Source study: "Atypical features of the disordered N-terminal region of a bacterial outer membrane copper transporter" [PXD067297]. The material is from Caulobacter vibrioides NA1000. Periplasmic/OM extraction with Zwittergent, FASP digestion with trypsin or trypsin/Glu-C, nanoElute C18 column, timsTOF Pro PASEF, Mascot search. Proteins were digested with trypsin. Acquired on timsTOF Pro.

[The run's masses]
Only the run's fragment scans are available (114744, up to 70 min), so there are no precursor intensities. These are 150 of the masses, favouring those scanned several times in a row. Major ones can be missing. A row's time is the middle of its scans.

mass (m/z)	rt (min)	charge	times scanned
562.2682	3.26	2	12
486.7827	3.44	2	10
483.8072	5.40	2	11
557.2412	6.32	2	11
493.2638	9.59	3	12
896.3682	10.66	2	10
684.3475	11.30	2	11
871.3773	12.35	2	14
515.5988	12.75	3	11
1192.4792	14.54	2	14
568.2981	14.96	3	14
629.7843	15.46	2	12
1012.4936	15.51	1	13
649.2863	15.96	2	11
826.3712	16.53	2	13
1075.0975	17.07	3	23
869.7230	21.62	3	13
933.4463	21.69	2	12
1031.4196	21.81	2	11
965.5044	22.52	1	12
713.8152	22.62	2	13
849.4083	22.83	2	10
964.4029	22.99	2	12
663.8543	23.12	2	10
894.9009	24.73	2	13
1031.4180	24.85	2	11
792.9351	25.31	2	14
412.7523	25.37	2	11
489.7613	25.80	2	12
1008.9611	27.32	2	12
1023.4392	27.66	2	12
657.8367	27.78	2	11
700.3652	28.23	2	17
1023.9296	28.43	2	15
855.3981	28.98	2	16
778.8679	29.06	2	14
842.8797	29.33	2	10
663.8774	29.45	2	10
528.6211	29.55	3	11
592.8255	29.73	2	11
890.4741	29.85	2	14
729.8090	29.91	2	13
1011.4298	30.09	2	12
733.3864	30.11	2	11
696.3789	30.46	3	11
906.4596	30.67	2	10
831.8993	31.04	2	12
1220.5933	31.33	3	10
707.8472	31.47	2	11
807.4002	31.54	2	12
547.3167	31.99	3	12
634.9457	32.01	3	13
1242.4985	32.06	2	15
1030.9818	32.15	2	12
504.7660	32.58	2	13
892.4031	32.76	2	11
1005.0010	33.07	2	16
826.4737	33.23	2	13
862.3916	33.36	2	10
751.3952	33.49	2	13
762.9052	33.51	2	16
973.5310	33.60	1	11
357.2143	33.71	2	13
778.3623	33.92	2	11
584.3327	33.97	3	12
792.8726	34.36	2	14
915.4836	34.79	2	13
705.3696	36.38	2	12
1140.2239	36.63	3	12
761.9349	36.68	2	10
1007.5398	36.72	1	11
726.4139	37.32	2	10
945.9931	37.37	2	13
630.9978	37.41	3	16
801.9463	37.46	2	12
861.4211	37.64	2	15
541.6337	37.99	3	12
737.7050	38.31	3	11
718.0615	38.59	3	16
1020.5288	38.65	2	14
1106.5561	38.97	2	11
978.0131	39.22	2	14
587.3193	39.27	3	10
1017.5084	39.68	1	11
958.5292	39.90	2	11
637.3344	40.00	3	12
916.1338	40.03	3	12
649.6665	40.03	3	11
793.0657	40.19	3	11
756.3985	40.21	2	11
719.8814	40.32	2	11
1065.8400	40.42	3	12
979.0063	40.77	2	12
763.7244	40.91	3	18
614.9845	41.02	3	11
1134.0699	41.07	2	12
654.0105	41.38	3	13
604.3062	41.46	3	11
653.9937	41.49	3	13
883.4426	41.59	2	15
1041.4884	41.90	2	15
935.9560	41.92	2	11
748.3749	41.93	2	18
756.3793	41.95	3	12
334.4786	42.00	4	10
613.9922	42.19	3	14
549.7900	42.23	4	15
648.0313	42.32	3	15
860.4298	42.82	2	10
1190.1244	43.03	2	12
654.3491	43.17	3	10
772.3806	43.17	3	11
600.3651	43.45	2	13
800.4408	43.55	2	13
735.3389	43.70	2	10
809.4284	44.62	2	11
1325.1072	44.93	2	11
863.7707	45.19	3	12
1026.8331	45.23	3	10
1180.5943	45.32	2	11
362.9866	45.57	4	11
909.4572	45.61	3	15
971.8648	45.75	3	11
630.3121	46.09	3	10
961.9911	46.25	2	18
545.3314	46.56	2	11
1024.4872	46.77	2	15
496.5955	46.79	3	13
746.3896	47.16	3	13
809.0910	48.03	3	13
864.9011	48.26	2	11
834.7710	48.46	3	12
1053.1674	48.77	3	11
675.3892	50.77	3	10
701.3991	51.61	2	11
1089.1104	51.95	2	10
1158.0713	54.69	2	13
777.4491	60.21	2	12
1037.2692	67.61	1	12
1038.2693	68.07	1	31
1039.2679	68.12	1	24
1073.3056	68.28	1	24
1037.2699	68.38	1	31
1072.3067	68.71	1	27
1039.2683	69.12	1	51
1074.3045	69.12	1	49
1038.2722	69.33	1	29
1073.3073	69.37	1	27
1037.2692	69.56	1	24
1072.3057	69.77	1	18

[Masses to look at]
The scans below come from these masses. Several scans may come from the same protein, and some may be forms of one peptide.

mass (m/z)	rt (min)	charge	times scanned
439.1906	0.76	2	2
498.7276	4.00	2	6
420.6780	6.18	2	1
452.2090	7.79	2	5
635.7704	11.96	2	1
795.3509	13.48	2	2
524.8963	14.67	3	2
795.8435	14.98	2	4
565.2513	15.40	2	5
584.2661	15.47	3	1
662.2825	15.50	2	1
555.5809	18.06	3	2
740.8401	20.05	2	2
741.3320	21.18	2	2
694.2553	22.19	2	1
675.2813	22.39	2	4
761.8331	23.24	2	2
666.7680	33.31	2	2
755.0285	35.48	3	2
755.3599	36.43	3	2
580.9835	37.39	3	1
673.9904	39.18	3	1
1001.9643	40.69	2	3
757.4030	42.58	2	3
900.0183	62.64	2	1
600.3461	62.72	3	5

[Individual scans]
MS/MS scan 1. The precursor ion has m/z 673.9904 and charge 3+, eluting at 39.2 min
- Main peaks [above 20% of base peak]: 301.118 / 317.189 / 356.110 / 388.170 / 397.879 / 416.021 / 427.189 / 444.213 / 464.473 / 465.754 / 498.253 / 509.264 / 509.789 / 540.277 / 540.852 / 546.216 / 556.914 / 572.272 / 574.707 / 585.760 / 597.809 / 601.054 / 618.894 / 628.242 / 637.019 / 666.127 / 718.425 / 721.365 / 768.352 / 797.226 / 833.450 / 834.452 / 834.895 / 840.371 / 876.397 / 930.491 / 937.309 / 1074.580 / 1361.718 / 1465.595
Top hit: ADANGC[Carbamidomethyl]TLAESPIYLPDGR 0.60
Labelled peaks:
427.189	y4-NH3
444.213	y4
465.754	y8²⁺
509.264	y9²⁺
540.277	y5-NH3
833.450	y7
834.452	y7 isotope
930.491	y8

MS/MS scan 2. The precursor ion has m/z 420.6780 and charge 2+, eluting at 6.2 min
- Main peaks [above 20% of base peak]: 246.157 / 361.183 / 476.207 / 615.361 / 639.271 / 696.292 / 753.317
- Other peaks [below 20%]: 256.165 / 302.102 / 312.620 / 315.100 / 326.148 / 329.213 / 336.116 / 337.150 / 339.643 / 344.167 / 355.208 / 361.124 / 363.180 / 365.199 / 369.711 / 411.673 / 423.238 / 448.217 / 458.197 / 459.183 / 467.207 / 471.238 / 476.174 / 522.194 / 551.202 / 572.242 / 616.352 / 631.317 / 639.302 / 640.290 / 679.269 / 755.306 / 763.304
Top hit: SGGYDDAR 0.99
Labelled peaks:
246.157	y2
339.643	y6-H2O²⁺
361.183	y3
411.673	precursor-H2O²⁺
458.197	y4-H2O
459.183	y4-NH3
476.207	y4
639.271	y5
679.269	y6-NH3
696.292	y6
753.317	y7

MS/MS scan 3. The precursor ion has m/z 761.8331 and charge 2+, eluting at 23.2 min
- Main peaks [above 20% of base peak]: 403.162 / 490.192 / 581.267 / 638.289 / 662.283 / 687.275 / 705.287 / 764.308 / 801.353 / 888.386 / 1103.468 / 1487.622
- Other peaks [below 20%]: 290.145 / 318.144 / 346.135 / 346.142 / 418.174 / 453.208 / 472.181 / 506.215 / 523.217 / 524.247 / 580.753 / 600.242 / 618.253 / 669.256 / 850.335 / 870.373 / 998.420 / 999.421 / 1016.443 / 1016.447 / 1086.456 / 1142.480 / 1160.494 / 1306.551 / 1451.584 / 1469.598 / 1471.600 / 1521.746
Top hit: QAYGSQSYGGAYDR 0.99
Labelled peaks:
290.145	y2
346.142	b3-NH3
403.162	b4-NH3
453.208	y3
490.192	b5-NH3
524.247	y4
580.753	y11²⁺
581.267	y5
618.253	b6-NH3
638.289	y6
662.283	y12²⁺
705.287	b7-NH3
801.353	y7
870.373	y8-H2O
888.386	y8
999.421	b10
1016.443	y9
1086.456	y10-NH3
1103.468	y10
1142.480	y11-H2O
1160.494	y11

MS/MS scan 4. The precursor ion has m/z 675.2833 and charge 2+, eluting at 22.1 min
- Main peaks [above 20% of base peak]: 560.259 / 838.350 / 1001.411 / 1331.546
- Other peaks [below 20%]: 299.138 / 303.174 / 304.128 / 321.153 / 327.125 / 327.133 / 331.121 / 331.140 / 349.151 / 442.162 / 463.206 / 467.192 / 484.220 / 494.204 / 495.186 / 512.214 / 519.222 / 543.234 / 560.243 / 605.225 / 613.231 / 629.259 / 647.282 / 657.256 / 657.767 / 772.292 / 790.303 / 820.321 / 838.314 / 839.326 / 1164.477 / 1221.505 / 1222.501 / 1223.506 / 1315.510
Top hit: QGYYYDPC[Carbamidomethyl]QR 0.99
Labelled peaks:
299.138	internal-YY-CO
303.174	y2
321.153	a3
327.133	internal-YY
331.140	b3-H2O
349.151	b3
442.162	internal-YYD
463.206	y3
484.220	a4
494.204	b4-H2O
495.186	b4-NH3
512.214	b4
543.234	y4-NH3
560.259	y4
605.225	internal-YYYD
772.292	b6-H2O
790.303	b6
838.350	y6
1001.411	y7
1164.477	y8
1221.505	y9
1222.501	y9 isotope
1223.506	y9 2nd isotope

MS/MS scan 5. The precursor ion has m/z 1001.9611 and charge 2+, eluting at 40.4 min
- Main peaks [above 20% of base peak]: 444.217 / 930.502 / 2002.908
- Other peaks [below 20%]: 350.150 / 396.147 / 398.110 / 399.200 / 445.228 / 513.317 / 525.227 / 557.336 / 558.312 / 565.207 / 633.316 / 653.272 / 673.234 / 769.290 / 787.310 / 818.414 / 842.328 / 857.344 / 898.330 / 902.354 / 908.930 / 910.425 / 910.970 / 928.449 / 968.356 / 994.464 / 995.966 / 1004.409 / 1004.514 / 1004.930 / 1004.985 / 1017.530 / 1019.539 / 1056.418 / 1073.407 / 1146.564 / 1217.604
Top hit: ADAN[Ammonia-loss]GC[Carbamidomethyl]TLAESPIYLPDGR 0.35
Labelled peaks:
444.217	y4
673.234	b7
769.290	b8-NH3
857.344	b9
908.930	y17²⁺
930.502	y8
968.356	b10-H2O
1017.530	y9
1073.407	b11
1146.564	y10
1217.604	y11
2002.908	precursor

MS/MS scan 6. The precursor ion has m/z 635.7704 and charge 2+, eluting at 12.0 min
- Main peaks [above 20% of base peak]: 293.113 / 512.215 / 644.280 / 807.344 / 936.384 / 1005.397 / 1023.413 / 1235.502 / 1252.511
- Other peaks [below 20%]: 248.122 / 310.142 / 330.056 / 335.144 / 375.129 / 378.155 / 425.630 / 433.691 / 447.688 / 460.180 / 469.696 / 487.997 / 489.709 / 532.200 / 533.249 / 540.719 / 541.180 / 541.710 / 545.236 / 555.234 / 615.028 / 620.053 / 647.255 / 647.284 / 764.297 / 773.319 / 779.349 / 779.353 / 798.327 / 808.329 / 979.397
Top hit: TAHNGYYESQT 0.70
Labelled peaks:
248.122	y2
293.113	internal-YE
460.180	b8-NH3²⁺
512.215	b9²⁺
540.719	y9-H2O²⁺
644.280	b6
779.349	a7
807.344	b7
936.384	b8
1005.397	b9-H2O
1023.413	b9

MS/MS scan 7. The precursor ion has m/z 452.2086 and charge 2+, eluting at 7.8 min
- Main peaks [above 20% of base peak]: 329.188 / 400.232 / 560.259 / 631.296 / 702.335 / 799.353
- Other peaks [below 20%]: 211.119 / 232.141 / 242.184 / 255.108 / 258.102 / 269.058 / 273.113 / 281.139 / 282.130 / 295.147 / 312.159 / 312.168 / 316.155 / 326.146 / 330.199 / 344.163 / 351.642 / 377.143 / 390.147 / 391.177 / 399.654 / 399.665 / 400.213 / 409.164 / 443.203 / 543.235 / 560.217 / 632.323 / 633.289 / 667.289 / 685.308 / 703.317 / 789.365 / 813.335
Top hit: NSAAC[Carbamidomethyl]APGR 0.99
Labelled peaks:
232.141	y2
255.108	b3-H2O
312.168	y3-NH3
316.155	y6²⁺
326.146	b4-H2O
329.188	y3
344.163	b4
390.147	internal-SAAC[Carbamidomethyl]
400.232	y4
443.203	precursor-H2O²⁺
543.235	y5-NH3
560.259	y5
631.296	y6
685.308	y7-NH3
702.335	y7
789.365	y8

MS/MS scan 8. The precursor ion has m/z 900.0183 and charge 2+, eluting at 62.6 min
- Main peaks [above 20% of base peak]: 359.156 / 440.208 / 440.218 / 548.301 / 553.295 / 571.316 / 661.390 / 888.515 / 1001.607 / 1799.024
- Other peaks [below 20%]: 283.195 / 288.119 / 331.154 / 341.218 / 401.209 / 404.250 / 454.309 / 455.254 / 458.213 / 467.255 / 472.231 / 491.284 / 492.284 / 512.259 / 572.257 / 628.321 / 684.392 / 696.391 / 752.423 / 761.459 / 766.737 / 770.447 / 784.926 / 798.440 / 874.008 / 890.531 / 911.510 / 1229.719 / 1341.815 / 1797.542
Top hit: TEGAVLGGLLGAVIGSSIGK 0.99
Labelled peaks:
288.119	b3
341.218	internal-GAVL
359.156	b4
404.250	y4
440.218	b5-H2O
491.284	y5
548.301	y6
553.295	b6-H2O
571.316	b6
628.321	b7
661.390	y7
798.440	b9
888.515	y10
911.510	b10
1001.607	y11
1341.815	y15
1799.024	precursor

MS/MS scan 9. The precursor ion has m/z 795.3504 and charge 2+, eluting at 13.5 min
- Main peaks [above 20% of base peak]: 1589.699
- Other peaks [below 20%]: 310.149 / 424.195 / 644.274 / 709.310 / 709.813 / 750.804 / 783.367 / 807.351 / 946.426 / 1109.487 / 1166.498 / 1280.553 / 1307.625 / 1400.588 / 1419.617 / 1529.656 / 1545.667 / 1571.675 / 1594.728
Top hit: TAHNGYYESQTYR 0.99
Labelled peaks:
310.149	b3
424.195	b4
644.274	b6
709.310	y11²⁺
709.813	y11²⁺ isotope
783.367	y6
807.351	b7
946.426	y7
1109.487	y8
1166.498	y9
1280.553	y10
1400.588	y11-NH3
1589.699	precursor

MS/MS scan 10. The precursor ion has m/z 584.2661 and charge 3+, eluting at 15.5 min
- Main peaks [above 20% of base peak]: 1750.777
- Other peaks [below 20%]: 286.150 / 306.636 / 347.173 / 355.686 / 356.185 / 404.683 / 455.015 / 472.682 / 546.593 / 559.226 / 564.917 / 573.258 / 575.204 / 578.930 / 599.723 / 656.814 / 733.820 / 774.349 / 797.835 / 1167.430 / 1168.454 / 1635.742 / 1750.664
Top hit: DAARDAYYDRSYER 0.60
Labelled peaks:
286.150	y2-H2O
347.173	y5-NH3²⁺
355.686	y5²⁺
404.683	y6-NH3²⁺
774.349	y12-NH3²⁺
1635.742	y13
1750.777	precursor

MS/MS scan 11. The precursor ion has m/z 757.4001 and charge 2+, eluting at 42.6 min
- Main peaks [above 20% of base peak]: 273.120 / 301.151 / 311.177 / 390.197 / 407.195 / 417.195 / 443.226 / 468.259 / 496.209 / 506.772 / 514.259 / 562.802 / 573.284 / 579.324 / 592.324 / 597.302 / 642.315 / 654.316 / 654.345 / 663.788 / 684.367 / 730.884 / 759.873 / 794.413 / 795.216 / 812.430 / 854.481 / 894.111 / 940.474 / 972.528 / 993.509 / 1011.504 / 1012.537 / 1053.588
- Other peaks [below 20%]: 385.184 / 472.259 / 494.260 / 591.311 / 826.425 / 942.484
Top hit: GTGGGLAGAGIGAAIGSGVA 0.90
Labelled peaks:
273.120	b4
301.151	internal-GSGV
390.197	y5
443.226	b6
514.259	b7
642.315	b9
684.367	y9-H2O
794.413	b11-H2O
812.430	b11
854.481	y11-H2O
940.474	b13
993.509	b14-H2O
1011.504	b14
1053.588	y14-H2O

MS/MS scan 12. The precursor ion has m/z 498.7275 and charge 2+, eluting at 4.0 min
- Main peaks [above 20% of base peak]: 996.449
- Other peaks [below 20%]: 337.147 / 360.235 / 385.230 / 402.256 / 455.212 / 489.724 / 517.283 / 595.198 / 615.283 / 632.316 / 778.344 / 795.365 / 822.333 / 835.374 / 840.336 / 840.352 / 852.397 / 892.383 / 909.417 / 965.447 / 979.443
Against scan 2, the neutral mass is about 156.10 Da heavier. Moved by the same mass: scan 2's y2 to 402.256 (y3 here), y3 to 517.283 (y4 here), y4 to 632.316 (y5 here), y5 to 795.365 (y6 here), y6 to 852.397 (y7 here).
Top hit: SGGYDDARR 0.99
Labelled peaks:
385.230	y3-NH3
402.256	y3
455.212	y8²⁺
489.724	precursor-H2O²⁺
517.283	y4
595.198	b6
615.283	y5-NH3
632.316	y5
778.344	y6-NH3
795.365	y6
822.333	b8
835.374	y7-NH3
852.397	y7
892.383	y8-NH3
909.417	y8
996.449	precursor

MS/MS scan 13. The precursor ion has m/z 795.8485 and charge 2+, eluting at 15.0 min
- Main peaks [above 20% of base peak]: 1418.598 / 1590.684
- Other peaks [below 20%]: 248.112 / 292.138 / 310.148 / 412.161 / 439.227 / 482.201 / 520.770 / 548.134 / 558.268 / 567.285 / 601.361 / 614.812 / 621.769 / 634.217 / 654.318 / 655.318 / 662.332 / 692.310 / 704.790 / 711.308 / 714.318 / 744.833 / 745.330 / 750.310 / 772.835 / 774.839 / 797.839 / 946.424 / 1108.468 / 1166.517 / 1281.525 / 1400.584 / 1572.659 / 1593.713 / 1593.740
Relative to scan 9, the neutral mass is about 1.00 Da heavier. The peaks in common include that scan's b3, y7 and y9. Moved by the same mass: scan 9's y10 to 1281.525.
Top hit: TAHN[Deamidated]GYYESQTYR 0.99
Labelled peaks:
292.138	b3-H2O
310.148	b3
439.227	y3
482.201	b5
567.285	y4
654.318	y5
745.330	y12²⁺
946.424	y7
1166.517	y9
1281.525	y10
1400.584	y11-H2O
1418.598	y11
1590.684	precursor

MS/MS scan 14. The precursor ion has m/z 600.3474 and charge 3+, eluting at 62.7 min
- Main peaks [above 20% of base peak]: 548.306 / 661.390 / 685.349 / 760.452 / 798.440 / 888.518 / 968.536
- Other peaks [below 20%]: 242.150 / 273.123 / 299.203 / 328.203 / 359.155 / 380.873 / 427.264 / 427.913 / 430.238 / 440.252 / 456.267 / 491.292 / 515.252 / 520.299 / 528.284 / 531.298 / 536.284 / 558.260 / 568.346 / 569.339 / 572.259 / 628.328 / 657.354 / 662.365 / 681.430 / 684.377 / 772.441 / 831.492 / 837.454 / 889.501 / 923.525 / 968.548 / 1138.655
Same neutral mass as scan 8, in a different charge state and at about the same time. The peaks in common include scan 8's b4, b7, b9, y5, y6, y7 and y10.
Top hit: TEGAVLGGLLGAVIGSSIGK 0.99
Labelled peaks:
242.150	internal-LGA
359.155	b4
491.292	y5
548.306	y6
628.328	b7
657.354	a8
661.390	y7
685.349	b8
760.452	y8
798.440	b9
831.492	y9
888.518	y10
968.536	b11
1138.655	b13

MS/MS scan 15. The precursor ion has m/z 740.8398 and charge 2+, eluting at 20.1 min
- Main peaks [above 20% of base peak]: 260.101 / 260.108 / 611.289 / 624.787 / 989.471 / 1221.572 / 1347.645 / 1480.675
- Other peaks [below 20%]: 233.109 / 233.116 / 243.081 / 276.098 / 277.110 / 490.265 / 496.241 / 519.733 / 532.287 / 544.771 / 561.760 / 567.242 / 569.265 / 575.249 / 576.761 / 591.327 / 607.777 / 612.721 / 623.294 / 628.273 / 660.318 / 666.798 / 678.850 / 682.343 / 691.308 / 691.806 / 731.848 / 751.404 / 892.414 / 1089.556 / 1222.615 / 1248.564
Top hit: VC[Carbamidomethyl]PDSNGKYQVVD 0.99
Labelled peaks:
233.116	y2
260.108	b2
490.265	internal-YQVV
496.241	y9-H2O²⁺
575.249	b10²⁺
611.289	y11²⁺
623.294	y5
624.787	b11²⁺
691.308	y12²⁺
731.848	precursor-H2O²⁺
751.404	y6
1221.572	y11
1248.564	b11
1347.645	b12
1480.675	precursor

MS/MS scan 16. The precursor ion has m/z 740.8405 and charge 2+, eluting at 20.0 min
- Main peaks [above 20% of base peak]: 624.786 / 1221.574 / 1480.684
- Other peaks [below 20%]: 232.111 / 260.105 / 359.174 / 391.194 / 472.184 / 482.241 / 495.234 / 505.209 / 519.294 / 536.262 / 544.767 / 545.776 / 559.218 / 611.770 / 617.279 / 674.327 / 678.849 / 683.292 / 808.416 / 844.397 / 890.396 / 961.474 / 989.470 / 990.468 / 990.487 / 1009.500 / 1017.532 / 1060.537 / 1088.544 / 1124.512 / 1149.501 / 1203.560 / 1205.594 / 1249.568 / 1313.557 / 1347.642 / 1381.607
Same precursor as scan 15 and at about the same time. The peaks in common include that scan's b2, b11²⁺, b12 and y11.
Top hit: VC[Carbamidomethyl]PDSNGKYQVVD 0.99
Labelled peaks:
232.111	a2
260.105	b2
472.184	b4
519.294	internal-KYQV
559.218	b5
624.786	b11²⁺
674.327	b12²⁺
808.416	y7
1009.500	y9
1124.512	y10
1149.501	b10
1203.560	y11-H2O
1221.574	y11
1347.642	b12
1381.607	y12

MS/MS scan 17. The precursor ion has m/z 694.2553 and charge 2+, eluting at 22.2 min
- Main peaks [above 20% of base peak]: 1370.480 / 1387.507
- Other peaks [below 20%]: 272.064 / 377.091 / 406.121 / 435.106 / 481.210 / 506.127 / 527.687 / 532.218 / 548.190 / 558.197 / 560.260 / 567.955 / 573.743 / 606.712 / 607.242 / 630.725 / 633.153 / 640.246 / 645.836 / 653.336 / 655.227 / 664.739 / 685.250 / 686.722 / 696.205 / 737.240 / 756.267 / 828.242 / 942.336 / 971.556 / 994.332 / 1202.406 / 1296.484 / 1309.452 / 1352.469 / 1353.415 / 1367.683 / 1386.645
Top hit: unidentified

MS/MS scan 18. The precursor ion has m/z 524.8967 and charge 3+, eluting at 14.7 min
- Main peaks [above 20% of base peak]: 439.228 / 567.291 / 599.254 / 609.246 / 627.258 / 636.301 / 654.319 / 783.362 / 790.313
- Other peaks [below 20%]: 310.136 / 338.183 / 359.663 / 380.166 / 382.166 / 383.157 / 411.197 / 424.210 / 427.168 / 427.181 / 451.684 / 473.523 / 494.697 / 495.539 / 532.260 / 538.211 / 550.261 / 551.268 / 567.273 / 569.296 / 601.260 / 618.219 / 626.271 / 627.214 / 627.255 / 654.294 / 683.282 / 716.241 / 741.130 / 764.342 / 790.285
Against scan 13, this peptide measures about 18.01 Da lighter. The peaks in common include scan 13's y3, y4 and y5.
Top hit: TAHN[Ammonia-loss]GYYESQTYR 0.70
Labelled peaks:
338.183	y2
439.228	y3
494.697	b9-H2O²⁺
550.261	y4-NH3
567.291	y4
599.254	a6
609.246	b6-H2O
627.255	b6
636.301	y5-H2O
654.319	y5
783.362	y6
790.313	b7

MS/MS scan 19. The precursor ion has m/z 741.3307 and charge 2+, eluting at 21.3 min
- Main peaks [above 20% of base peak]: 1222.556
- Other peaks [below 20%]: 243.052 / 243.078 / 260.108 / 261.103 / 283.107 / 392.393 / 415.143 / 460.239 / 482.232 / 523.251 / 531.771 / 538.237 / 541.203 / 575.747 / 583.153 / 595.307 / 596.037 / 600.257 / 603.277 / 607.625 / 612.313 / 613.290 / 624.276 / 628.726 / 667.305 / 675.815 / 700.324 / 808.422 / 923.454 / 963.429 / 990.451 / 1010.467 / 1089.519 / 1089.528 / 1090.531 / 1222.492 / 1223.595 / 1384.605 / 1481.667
Relative to scan 16, this peptide measures about 0.98 Da heavier. The peaks in common include scan 16's b2 and y7. Moved by the same mass: that scan's y9 to 1010.467, y11 to 1222.556.
Top hit: VC[Carbamidomethyl]PDSN[Deamidated]GKYQVVD 0.99
Labelled peaks:
260.108	b2
460.239	y4
541.203	b5-H2O
575.747	b10²⁺
603.277	y11-NH3²⁺
808.422	y7
923.454	y8
1010.467	y9
1222.556	y11
1481.667	precursor

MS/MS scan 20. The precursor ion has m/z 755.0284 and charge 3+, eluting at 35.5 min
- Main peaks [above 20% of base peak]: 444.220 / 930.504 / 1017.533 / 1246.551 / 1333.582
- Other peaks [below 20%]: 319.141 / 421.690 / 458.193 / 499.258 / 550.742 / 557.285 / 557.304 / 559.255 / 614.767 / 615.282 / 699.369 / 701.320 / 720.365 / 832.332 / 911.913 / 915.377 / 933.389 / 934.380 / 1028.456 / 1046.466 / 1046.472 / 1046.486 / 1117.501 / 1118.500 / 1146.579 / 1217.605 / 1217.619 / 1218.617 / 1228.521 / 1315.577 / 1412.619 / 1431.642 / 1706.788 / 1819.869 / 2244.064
Top hit: SRADANGC[Carbamidomethyl]TLAESPIYLPDGR 0.99
Labelled peaks:
444.220	y4
458.193	b9-H2O²⁺
550.742	b11-NH3²⁺
557.304	y5
559.255	b11²⁺
614.767	b12-H2O²⁺
615.282	b6
699.369	internal-PIYLPD
720.365	y6
832.332	b8
915.377	b9-H2O
930.504	y8
933.389	b9
1017.533	y9
1028.456	b10-H2O
1046.466	b10
1117.501	b11
1146.579	y10
1217.619	y11
1218.617	y11 isotope
1228.521	b12-H2O
1246.551	b12
1315.577	b13-H2O
1333.582	b13
1412.619	b14-H2O
1706.788	b16
1819.869	b17

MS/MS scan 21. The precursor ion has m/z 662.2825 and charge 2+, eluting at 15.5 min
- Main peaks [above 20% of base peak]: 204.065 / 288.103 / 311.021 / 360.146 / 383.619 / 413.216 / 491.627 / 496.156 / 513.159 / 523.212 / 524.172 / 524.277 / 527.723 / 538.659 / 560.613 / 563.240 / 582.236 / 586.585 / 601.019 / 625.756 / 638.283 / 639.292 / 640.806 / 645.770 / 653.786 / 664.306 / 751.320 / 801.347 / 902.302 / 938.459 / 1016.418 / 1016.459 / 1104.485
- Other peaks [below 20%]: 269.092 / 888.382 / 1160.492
Relative to scan 3, this peptide measures about 199.10 Da lighter. The peaks in common include that scan's y6, y7, y8 and y11.
Top hit: YGSQSYGGAYDR 0.90
Labelled peaks:
523.212	b5
638.283	y6
801.347	y7
888.382	y8
1016.418	b10-H2O
1160.492	y11

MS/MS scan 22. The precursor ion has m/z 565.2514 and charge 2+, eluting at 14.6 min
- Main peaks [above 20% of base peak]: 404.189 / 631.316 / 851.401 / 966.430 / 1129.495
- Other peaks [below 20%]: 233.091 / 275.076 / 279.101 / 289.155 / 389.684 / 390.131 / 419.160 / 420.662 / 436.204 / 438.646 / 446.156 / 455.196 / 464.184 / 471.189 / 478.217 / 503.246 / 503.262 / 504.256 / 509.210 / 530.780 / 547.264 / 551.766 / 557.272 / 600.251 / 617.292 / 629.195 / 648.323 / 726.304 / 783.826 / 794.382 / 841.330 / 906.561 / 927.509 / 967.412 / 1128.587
Top hit: YDGYQVDNR 0.99
Labelled peaks:
279.101	b2
404.189	y3
503.262	y4
631.316	y5
726.304	b6
794.382	y6
841.330	b7
851.401	y7
966.430	y8
1129.495	precursor

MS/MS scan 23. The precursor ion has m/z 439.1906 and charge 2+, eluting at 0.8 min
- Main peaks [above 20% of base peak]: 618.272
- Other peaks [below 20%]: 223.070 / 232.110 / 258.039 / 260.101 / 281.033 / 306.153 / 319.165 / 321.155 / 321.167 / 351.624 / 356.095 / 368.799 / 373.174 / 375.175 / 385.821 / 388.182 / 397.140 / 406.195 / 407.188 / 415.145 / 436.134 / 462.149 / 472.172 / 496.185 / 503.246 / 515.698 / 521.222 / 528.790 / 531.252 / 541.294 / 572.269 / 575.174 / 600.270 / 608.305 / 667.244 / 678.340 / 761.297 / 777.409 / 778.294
Compared with scan 19, the neutral mass is about 604.28 Da lighter. Shifted by that mass: that scan's y8 to 319.165 (y3 here), y9 to 406.195 (y4 here), y11 to 618.272 (y6 here).
Top hit: VC[Carbamidomethyl]PDSN[Deamidated]GK 0.95
Labelled peaks:
232.110	a2
319.165	y3
388.182	y4-H2O
406.195	y4
415.145	internal-PDSN[Deamidated]
472.172	internal-PDSN[Deamidated]G
521.222	y5
600.270	y6-H2O
618.272	y6
778.294	y7

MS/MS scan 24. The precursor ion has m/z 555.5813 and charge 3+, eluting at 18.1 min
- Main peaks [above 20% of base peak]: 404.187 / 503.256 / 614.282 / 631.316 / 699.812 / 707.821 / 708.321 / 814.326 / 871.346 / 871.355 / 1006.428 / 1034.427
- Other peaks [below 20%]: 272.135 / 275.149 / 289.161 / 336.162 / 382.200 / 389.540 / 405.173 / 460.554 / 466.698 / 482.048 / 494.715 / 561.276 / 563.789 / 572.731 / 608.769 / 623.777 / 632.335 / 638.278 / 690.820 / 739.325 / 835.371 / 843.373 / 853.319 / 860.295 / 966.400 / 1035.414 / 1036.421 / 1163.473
Against scan 22, this peptide measures about 535.23 Da heavier. Recurring here: scan 22's y3, y4 and y5. Shifted by that mass: that scan's b2 to 814.326 (b6 here).
Top hit: SYERYDGYQVDNR 0.99
Labelled peaks:
272.135	y2-NH3
289.161	y2
404.187	y3
503.256	y4
572.731	b9-H2O²⁺
614.282	y5-NH3
631.316	y5
707.821	y11²⁺
708.321	y11²⁺ isotope
814.326	b6
871.355	b7
1006.428	a8
1034.427	b8

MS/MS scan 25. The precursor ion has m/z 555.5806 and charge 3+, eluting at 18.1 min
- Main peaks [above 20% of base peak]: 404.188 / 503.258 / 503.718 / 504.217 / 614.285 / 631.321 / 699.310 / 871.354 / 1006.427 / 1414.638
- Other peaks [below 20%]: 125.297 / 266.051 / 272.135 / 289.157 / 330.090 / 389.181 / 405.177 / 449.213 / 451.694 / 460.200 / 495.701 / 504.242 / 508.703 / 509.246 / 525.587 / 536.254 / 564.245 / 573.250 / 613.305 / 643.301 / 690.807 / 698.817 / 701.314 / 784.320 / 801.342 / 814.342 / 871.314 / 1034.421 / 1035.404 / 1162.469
Same precursor as scan 24 and at about the same time. The peaks in common include scan 24's b6, b7, b8, y2, y3, y4 and y5.
Top hit: SYERYDGYQVDNR 0.99
Labelled peaks:
272.135	y2-NH3
289.157	y2
389.181	y6-NH3²⁺
404.188	y3
449.213	internal-YER
503.258	y4
508.703	b8-H2O²⁺
536.254	b4
564.245	internal-ERYD
613.305	y5-H2O
614.285	y5-NH3
631.321	y5
643.301	y10²⁺
698.817	y11-H2O²⁺
699.310	b5
814.342	b6
871.354	b7
1006.427	a8
1034.421	b8
1162.469	b9
1414.638	y11

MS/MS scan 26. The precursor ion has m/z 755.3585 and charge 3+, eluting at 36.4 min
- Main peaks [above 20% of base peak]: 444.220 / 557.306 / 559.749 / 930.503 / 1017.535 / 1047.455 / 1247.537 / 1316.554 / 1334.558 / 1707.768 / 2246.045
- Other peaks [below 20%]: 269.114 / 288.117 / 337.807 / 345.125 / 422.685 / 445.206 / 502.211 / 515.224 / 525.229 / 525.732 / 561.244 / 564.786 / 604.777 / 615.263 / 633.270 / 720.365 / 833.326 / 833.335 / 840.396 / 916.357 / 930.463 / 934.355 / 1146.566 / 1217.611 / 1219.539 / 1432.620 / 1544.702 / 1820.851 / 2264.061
Top hit: SRADAN[Deamidated]GC[Carbamidomethyl]TLAESPIYLPDGR 0.40
Labelled peaks:
288.117	internal-AES
444.220	y4
515.224	b10-H2O²⁺
557.306	y5
559.749	b11²⁺
564.786	y10-H2O²⁺
615.263	b12-H2O²⁺
720.365	y6
833.326	b8
916.357	b9-H2O
930.503	y8
934.355	b9
1017.535	y9
1047.455	b10
1146.566	y10
1217.611	y11
1219.539	a12
1247.537	b12
1316.554	b13-H2O
1334.558	b13
1544.702	b15
1707.768	b16
1820.851	b17
2264.061	precursor

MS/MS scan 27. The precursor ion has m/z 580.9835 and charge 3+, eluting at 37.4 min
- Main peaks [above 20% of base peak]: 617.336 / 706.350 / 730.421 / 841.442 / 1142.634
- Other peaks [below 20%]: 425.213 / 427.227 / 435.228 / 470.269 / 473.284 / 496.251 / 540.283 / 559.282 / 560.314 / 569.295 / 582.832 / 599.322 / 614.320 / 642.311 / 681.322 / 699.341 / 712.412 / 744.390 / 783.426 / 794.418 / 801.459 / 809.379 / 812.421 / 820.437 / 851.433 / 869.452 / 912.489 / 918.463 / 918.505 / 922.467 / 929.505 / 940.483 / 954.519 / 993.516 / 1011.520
Relative to scan 11, the neutral mass is about 227.14 Da heavier. The peaks in common include scan 11's b9, b11, b13 and b14. Moved by the same mass: that scan's y5 to 617.336 (y7 here).
Top hit: GTGGGLAGAGIGAAIGSGVAAR 0.90
Labelled peaks:
425.213	b6-H2O
473.284	y5
496.251	b7-H2O
560.314	y6
599.322	y7-H2O
614.320	a9
617.336	y7
642.311	b9
681.322	b10-H2O
699.341	b10
712.412	y8-H2O
730.421	y8
783.426	y20-NH3²⁺
794.418	b11-H2O
801.459	y9
812.421	b11
851.433	b12-H2O
869.452	b12
912.489	y11-NH3
922.467	b13-H2O
929.505	y11
940.483	b13
993.516	b14-H2O
1011.520	b14

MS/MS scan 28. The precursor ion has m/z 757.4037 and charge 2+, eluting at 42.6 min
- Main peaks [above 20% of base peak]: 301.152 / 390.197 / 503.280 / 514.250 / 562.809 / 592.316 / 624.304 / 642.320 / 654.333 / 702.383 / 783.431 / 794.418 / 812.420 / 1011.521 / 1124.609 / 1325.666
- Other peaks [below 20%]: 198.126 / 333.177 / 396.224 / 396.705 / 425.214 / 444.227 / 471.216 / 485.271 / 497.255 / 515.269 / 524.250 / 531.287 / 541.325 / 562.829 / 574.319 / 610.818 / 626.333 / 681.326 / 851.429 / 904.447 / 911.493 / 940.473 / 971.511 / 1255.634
The same precursor as scan 11 and at about the same time. Shared peaks include that scan's b9, b11, b13, b14 and y5.
Top hit: GTGGGLAGAGIGAAIGSGVA 0.90
Labelled peaks:
301.152	internal-GSGV
333.177	y4
390.197	y5
425.214	b6-H2O
485.271	y6-H2O
503.280	y6
574.319	y7
624.304	b9-H2O
642.320	b9
681.326	b10-H2O
702.383	y9
794.418	b11-H2O
812.420	b11
851.429	b12-H2O
940.473	b13
1011.521	b14
1124.609	b15
1325.666	b18

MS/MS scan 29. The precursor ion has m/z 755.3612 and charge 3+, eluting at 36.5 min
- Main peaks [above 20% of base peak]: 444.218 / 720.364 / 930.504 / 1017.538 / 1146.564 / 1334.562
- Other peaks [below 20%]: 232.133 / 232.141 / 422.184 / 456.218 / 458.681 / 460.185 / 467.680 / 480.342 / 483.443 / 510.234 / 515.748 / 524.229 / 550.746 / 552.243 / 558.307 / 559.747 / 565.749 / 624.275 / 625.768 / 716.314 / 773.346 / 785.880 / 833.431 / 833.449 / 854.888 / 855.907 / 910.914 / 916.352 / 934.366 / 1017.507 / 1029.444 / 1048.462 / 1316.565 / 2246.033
Relative to scan 20, this peptide measures about 1.00 Da heavier. The peaks in common include scan 20's y4, y6, y8, y9 and y10. Shifted by that mass, divided by the ion's charge: that scan's b9 to 934.366, b11²⁺ to 559.747, b13 to 1334.562.
Top hit: SRADAN[Deamidated]GC[Carbamidomethyl]TLAESPIYLPDGR 0.80
Labelled peaks:
232.141	y2
444.218	y4
458.681	b9-H2O²⁺
467.680	b9²⁺
524.229	b10²⁺
550.746	b11-H2O²⁺
559.747	b11²⁺
624.275	b12²⁺
716.314	b14²⁺
720.364	y6
833.449	y7
910.914	b17²⁺
916.352	b9-H2O
930.504	y8
934.366	b9
1017.538	y9
1029.444	b10-H2O
1146.564	y10
1316.565	b13-H2O
1334.562	b13

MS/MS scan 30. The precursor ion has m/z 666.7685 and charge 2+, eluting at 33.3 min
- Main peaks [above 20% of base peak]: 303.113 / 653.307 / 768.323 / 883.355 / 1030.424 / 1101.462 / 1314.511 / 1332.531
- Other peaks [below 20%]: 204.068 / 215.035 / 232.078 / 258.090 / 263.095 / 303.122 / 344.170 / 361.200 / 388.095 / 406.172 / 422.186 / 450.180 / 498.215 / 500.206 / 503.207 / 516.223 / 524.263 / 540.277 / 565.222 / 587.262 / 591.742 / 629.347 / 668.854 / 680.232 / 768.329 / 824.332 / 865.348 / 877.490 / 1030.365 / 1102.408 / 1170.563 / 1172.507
Top hit: [Gln->pyro-Glu]-QGYYYDPC[Carbamidomethyl]QR 0.60
Labelled peaks:
1030.365	b8
1332.531	precursor

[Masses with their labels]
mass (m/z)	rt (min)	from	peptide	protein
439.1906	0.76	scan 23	VC[Carbamidomethyl]PDSN[Deamidated]GK	17 kDa surface antigen (A0A0H3C987)
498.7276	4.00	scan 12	SGGYDDARR	17 kDa surface antigen (A0A0H3C987)
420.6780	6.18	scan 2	SGGYDDAR	17 kDa surface antigen (A0A0H3C987)
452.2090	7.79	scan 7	NSAAC[Carbamidomethyl]APGR	17 kDa surface antigen (A0A0H3C987)
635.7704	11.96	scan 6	TAHNGYYESQT (uncertain)	17 kDa surface antigen (A0A0H3C987), if the peptide is right
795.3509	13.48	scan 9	TAHNGYYESQTYR	17 kDa surface antigen (A0A0H3C987)
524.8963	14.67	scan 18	TAHN[Ammonia-loss]GYYESQTYR (uncertain)	17 kDa surface antigen (A0A0H3C987), if the peptide is right
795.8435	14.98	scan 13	TAHN[Deamidated]GYYESQTYR	17 kDa surface antigen (A0A0H3C987)
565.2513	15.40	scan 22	YDGYQVDNR	17 kDa surface antigen (A0A0H3C987)
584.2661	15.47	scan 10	DAARDAYYDRSYER (uncertain)	17 kDa surface antigen (A0A0H3C987), if the peptide is right
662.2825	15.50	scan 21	YGSQSYGGAYDR	17 kDa surface antigen (A0A0H3C987)
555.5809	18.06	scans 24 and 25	SYERYDGYQVDNR	17 kDa surface antigen (A0A0H3C987)
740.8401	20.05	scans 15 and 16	VC[Carbamidomethyl]PDSNGKYQVVD	17 kDa surface antigen (A0A0H3C987)
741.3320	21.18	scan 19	VC[Carbamidomethyl]PDSN[Deamidated]GKYQVVD	17 kDa surface antigen (A0A0H3C987)
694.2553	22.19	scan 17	unlabelled	-
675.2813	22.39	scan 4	QGYYYDPC[Carbamidomethyl]QR	17 kDa surface antigen (A0A0H3C987)
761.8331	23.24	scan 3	QAYGSQSYGGAYDR	17 kDa surface antigen (A0A0H3C987)
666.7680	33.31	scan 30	[Gln->pyro-Glu]-QGYYYDPC[Carbamidomethyl]QR (uncertain)	17 kDa surface antigen (A0A0H3C987), if the peptide is right
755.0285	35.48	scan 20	SRADANGC[Carbamidomethyl]TLAESPIYLPDGR	17 kDa surface antigen (A0A0H3C987)
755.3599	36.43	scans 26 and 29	SRADAN[Deamidated]GC[Carbamidomethyl]TLAESPIYLPDGR (uncertain)	17 kDa surface antigen (A0A0H3C987), if the peptide is right
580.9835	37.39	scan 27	GTGGGLAGAGIGAAIGSGVAAR	17 kDa surface antigen (A0A0H3C987)
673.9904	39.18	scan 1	ADANGC[Carbamidomethyl]TLAESPIYLPDGR (uncertain)	17 kDa surface antigen (A0A0H3C987), if the peptide is right
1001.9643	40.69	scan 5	ADAN[Ammonia-loss]GC[Carbamidomethyl]TLAESPIYLPDGR (only a guess)	17 kDa surface antigen (A0A0H3C987), if the peptide is right
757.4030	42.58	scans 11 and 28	GTGGGLAGAGIGAAIGSGVA	17 kDa surface antigen (A0A0H3C987)
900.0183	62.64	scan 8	TEGAVLGGLLGAVIGSSIGK	17 kDa surface antigen (A0A0H3C987)
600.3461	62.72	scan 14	TEGAVLGGLLGAVIGSSIGK	17 kDa surface antigen (A0A0H3C987)

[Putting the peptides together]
- Scans 2, 3, 4, 7, 8, 9, 11, 12, 13, 14, 15, 16, 19, 20, 21, 22, 23, 24, 25, 27 and 28: 15 peptides of 17 kDa surface antigen (CCNA_01386, A0A0H3C987). These scans cover residues 36-59, 65-86, 90-118, 124-145, 160-193 and 201-213 of its 213 residues. Scans 1, 5, 6, 10, 18, 26, 29 and 30 may belong here too.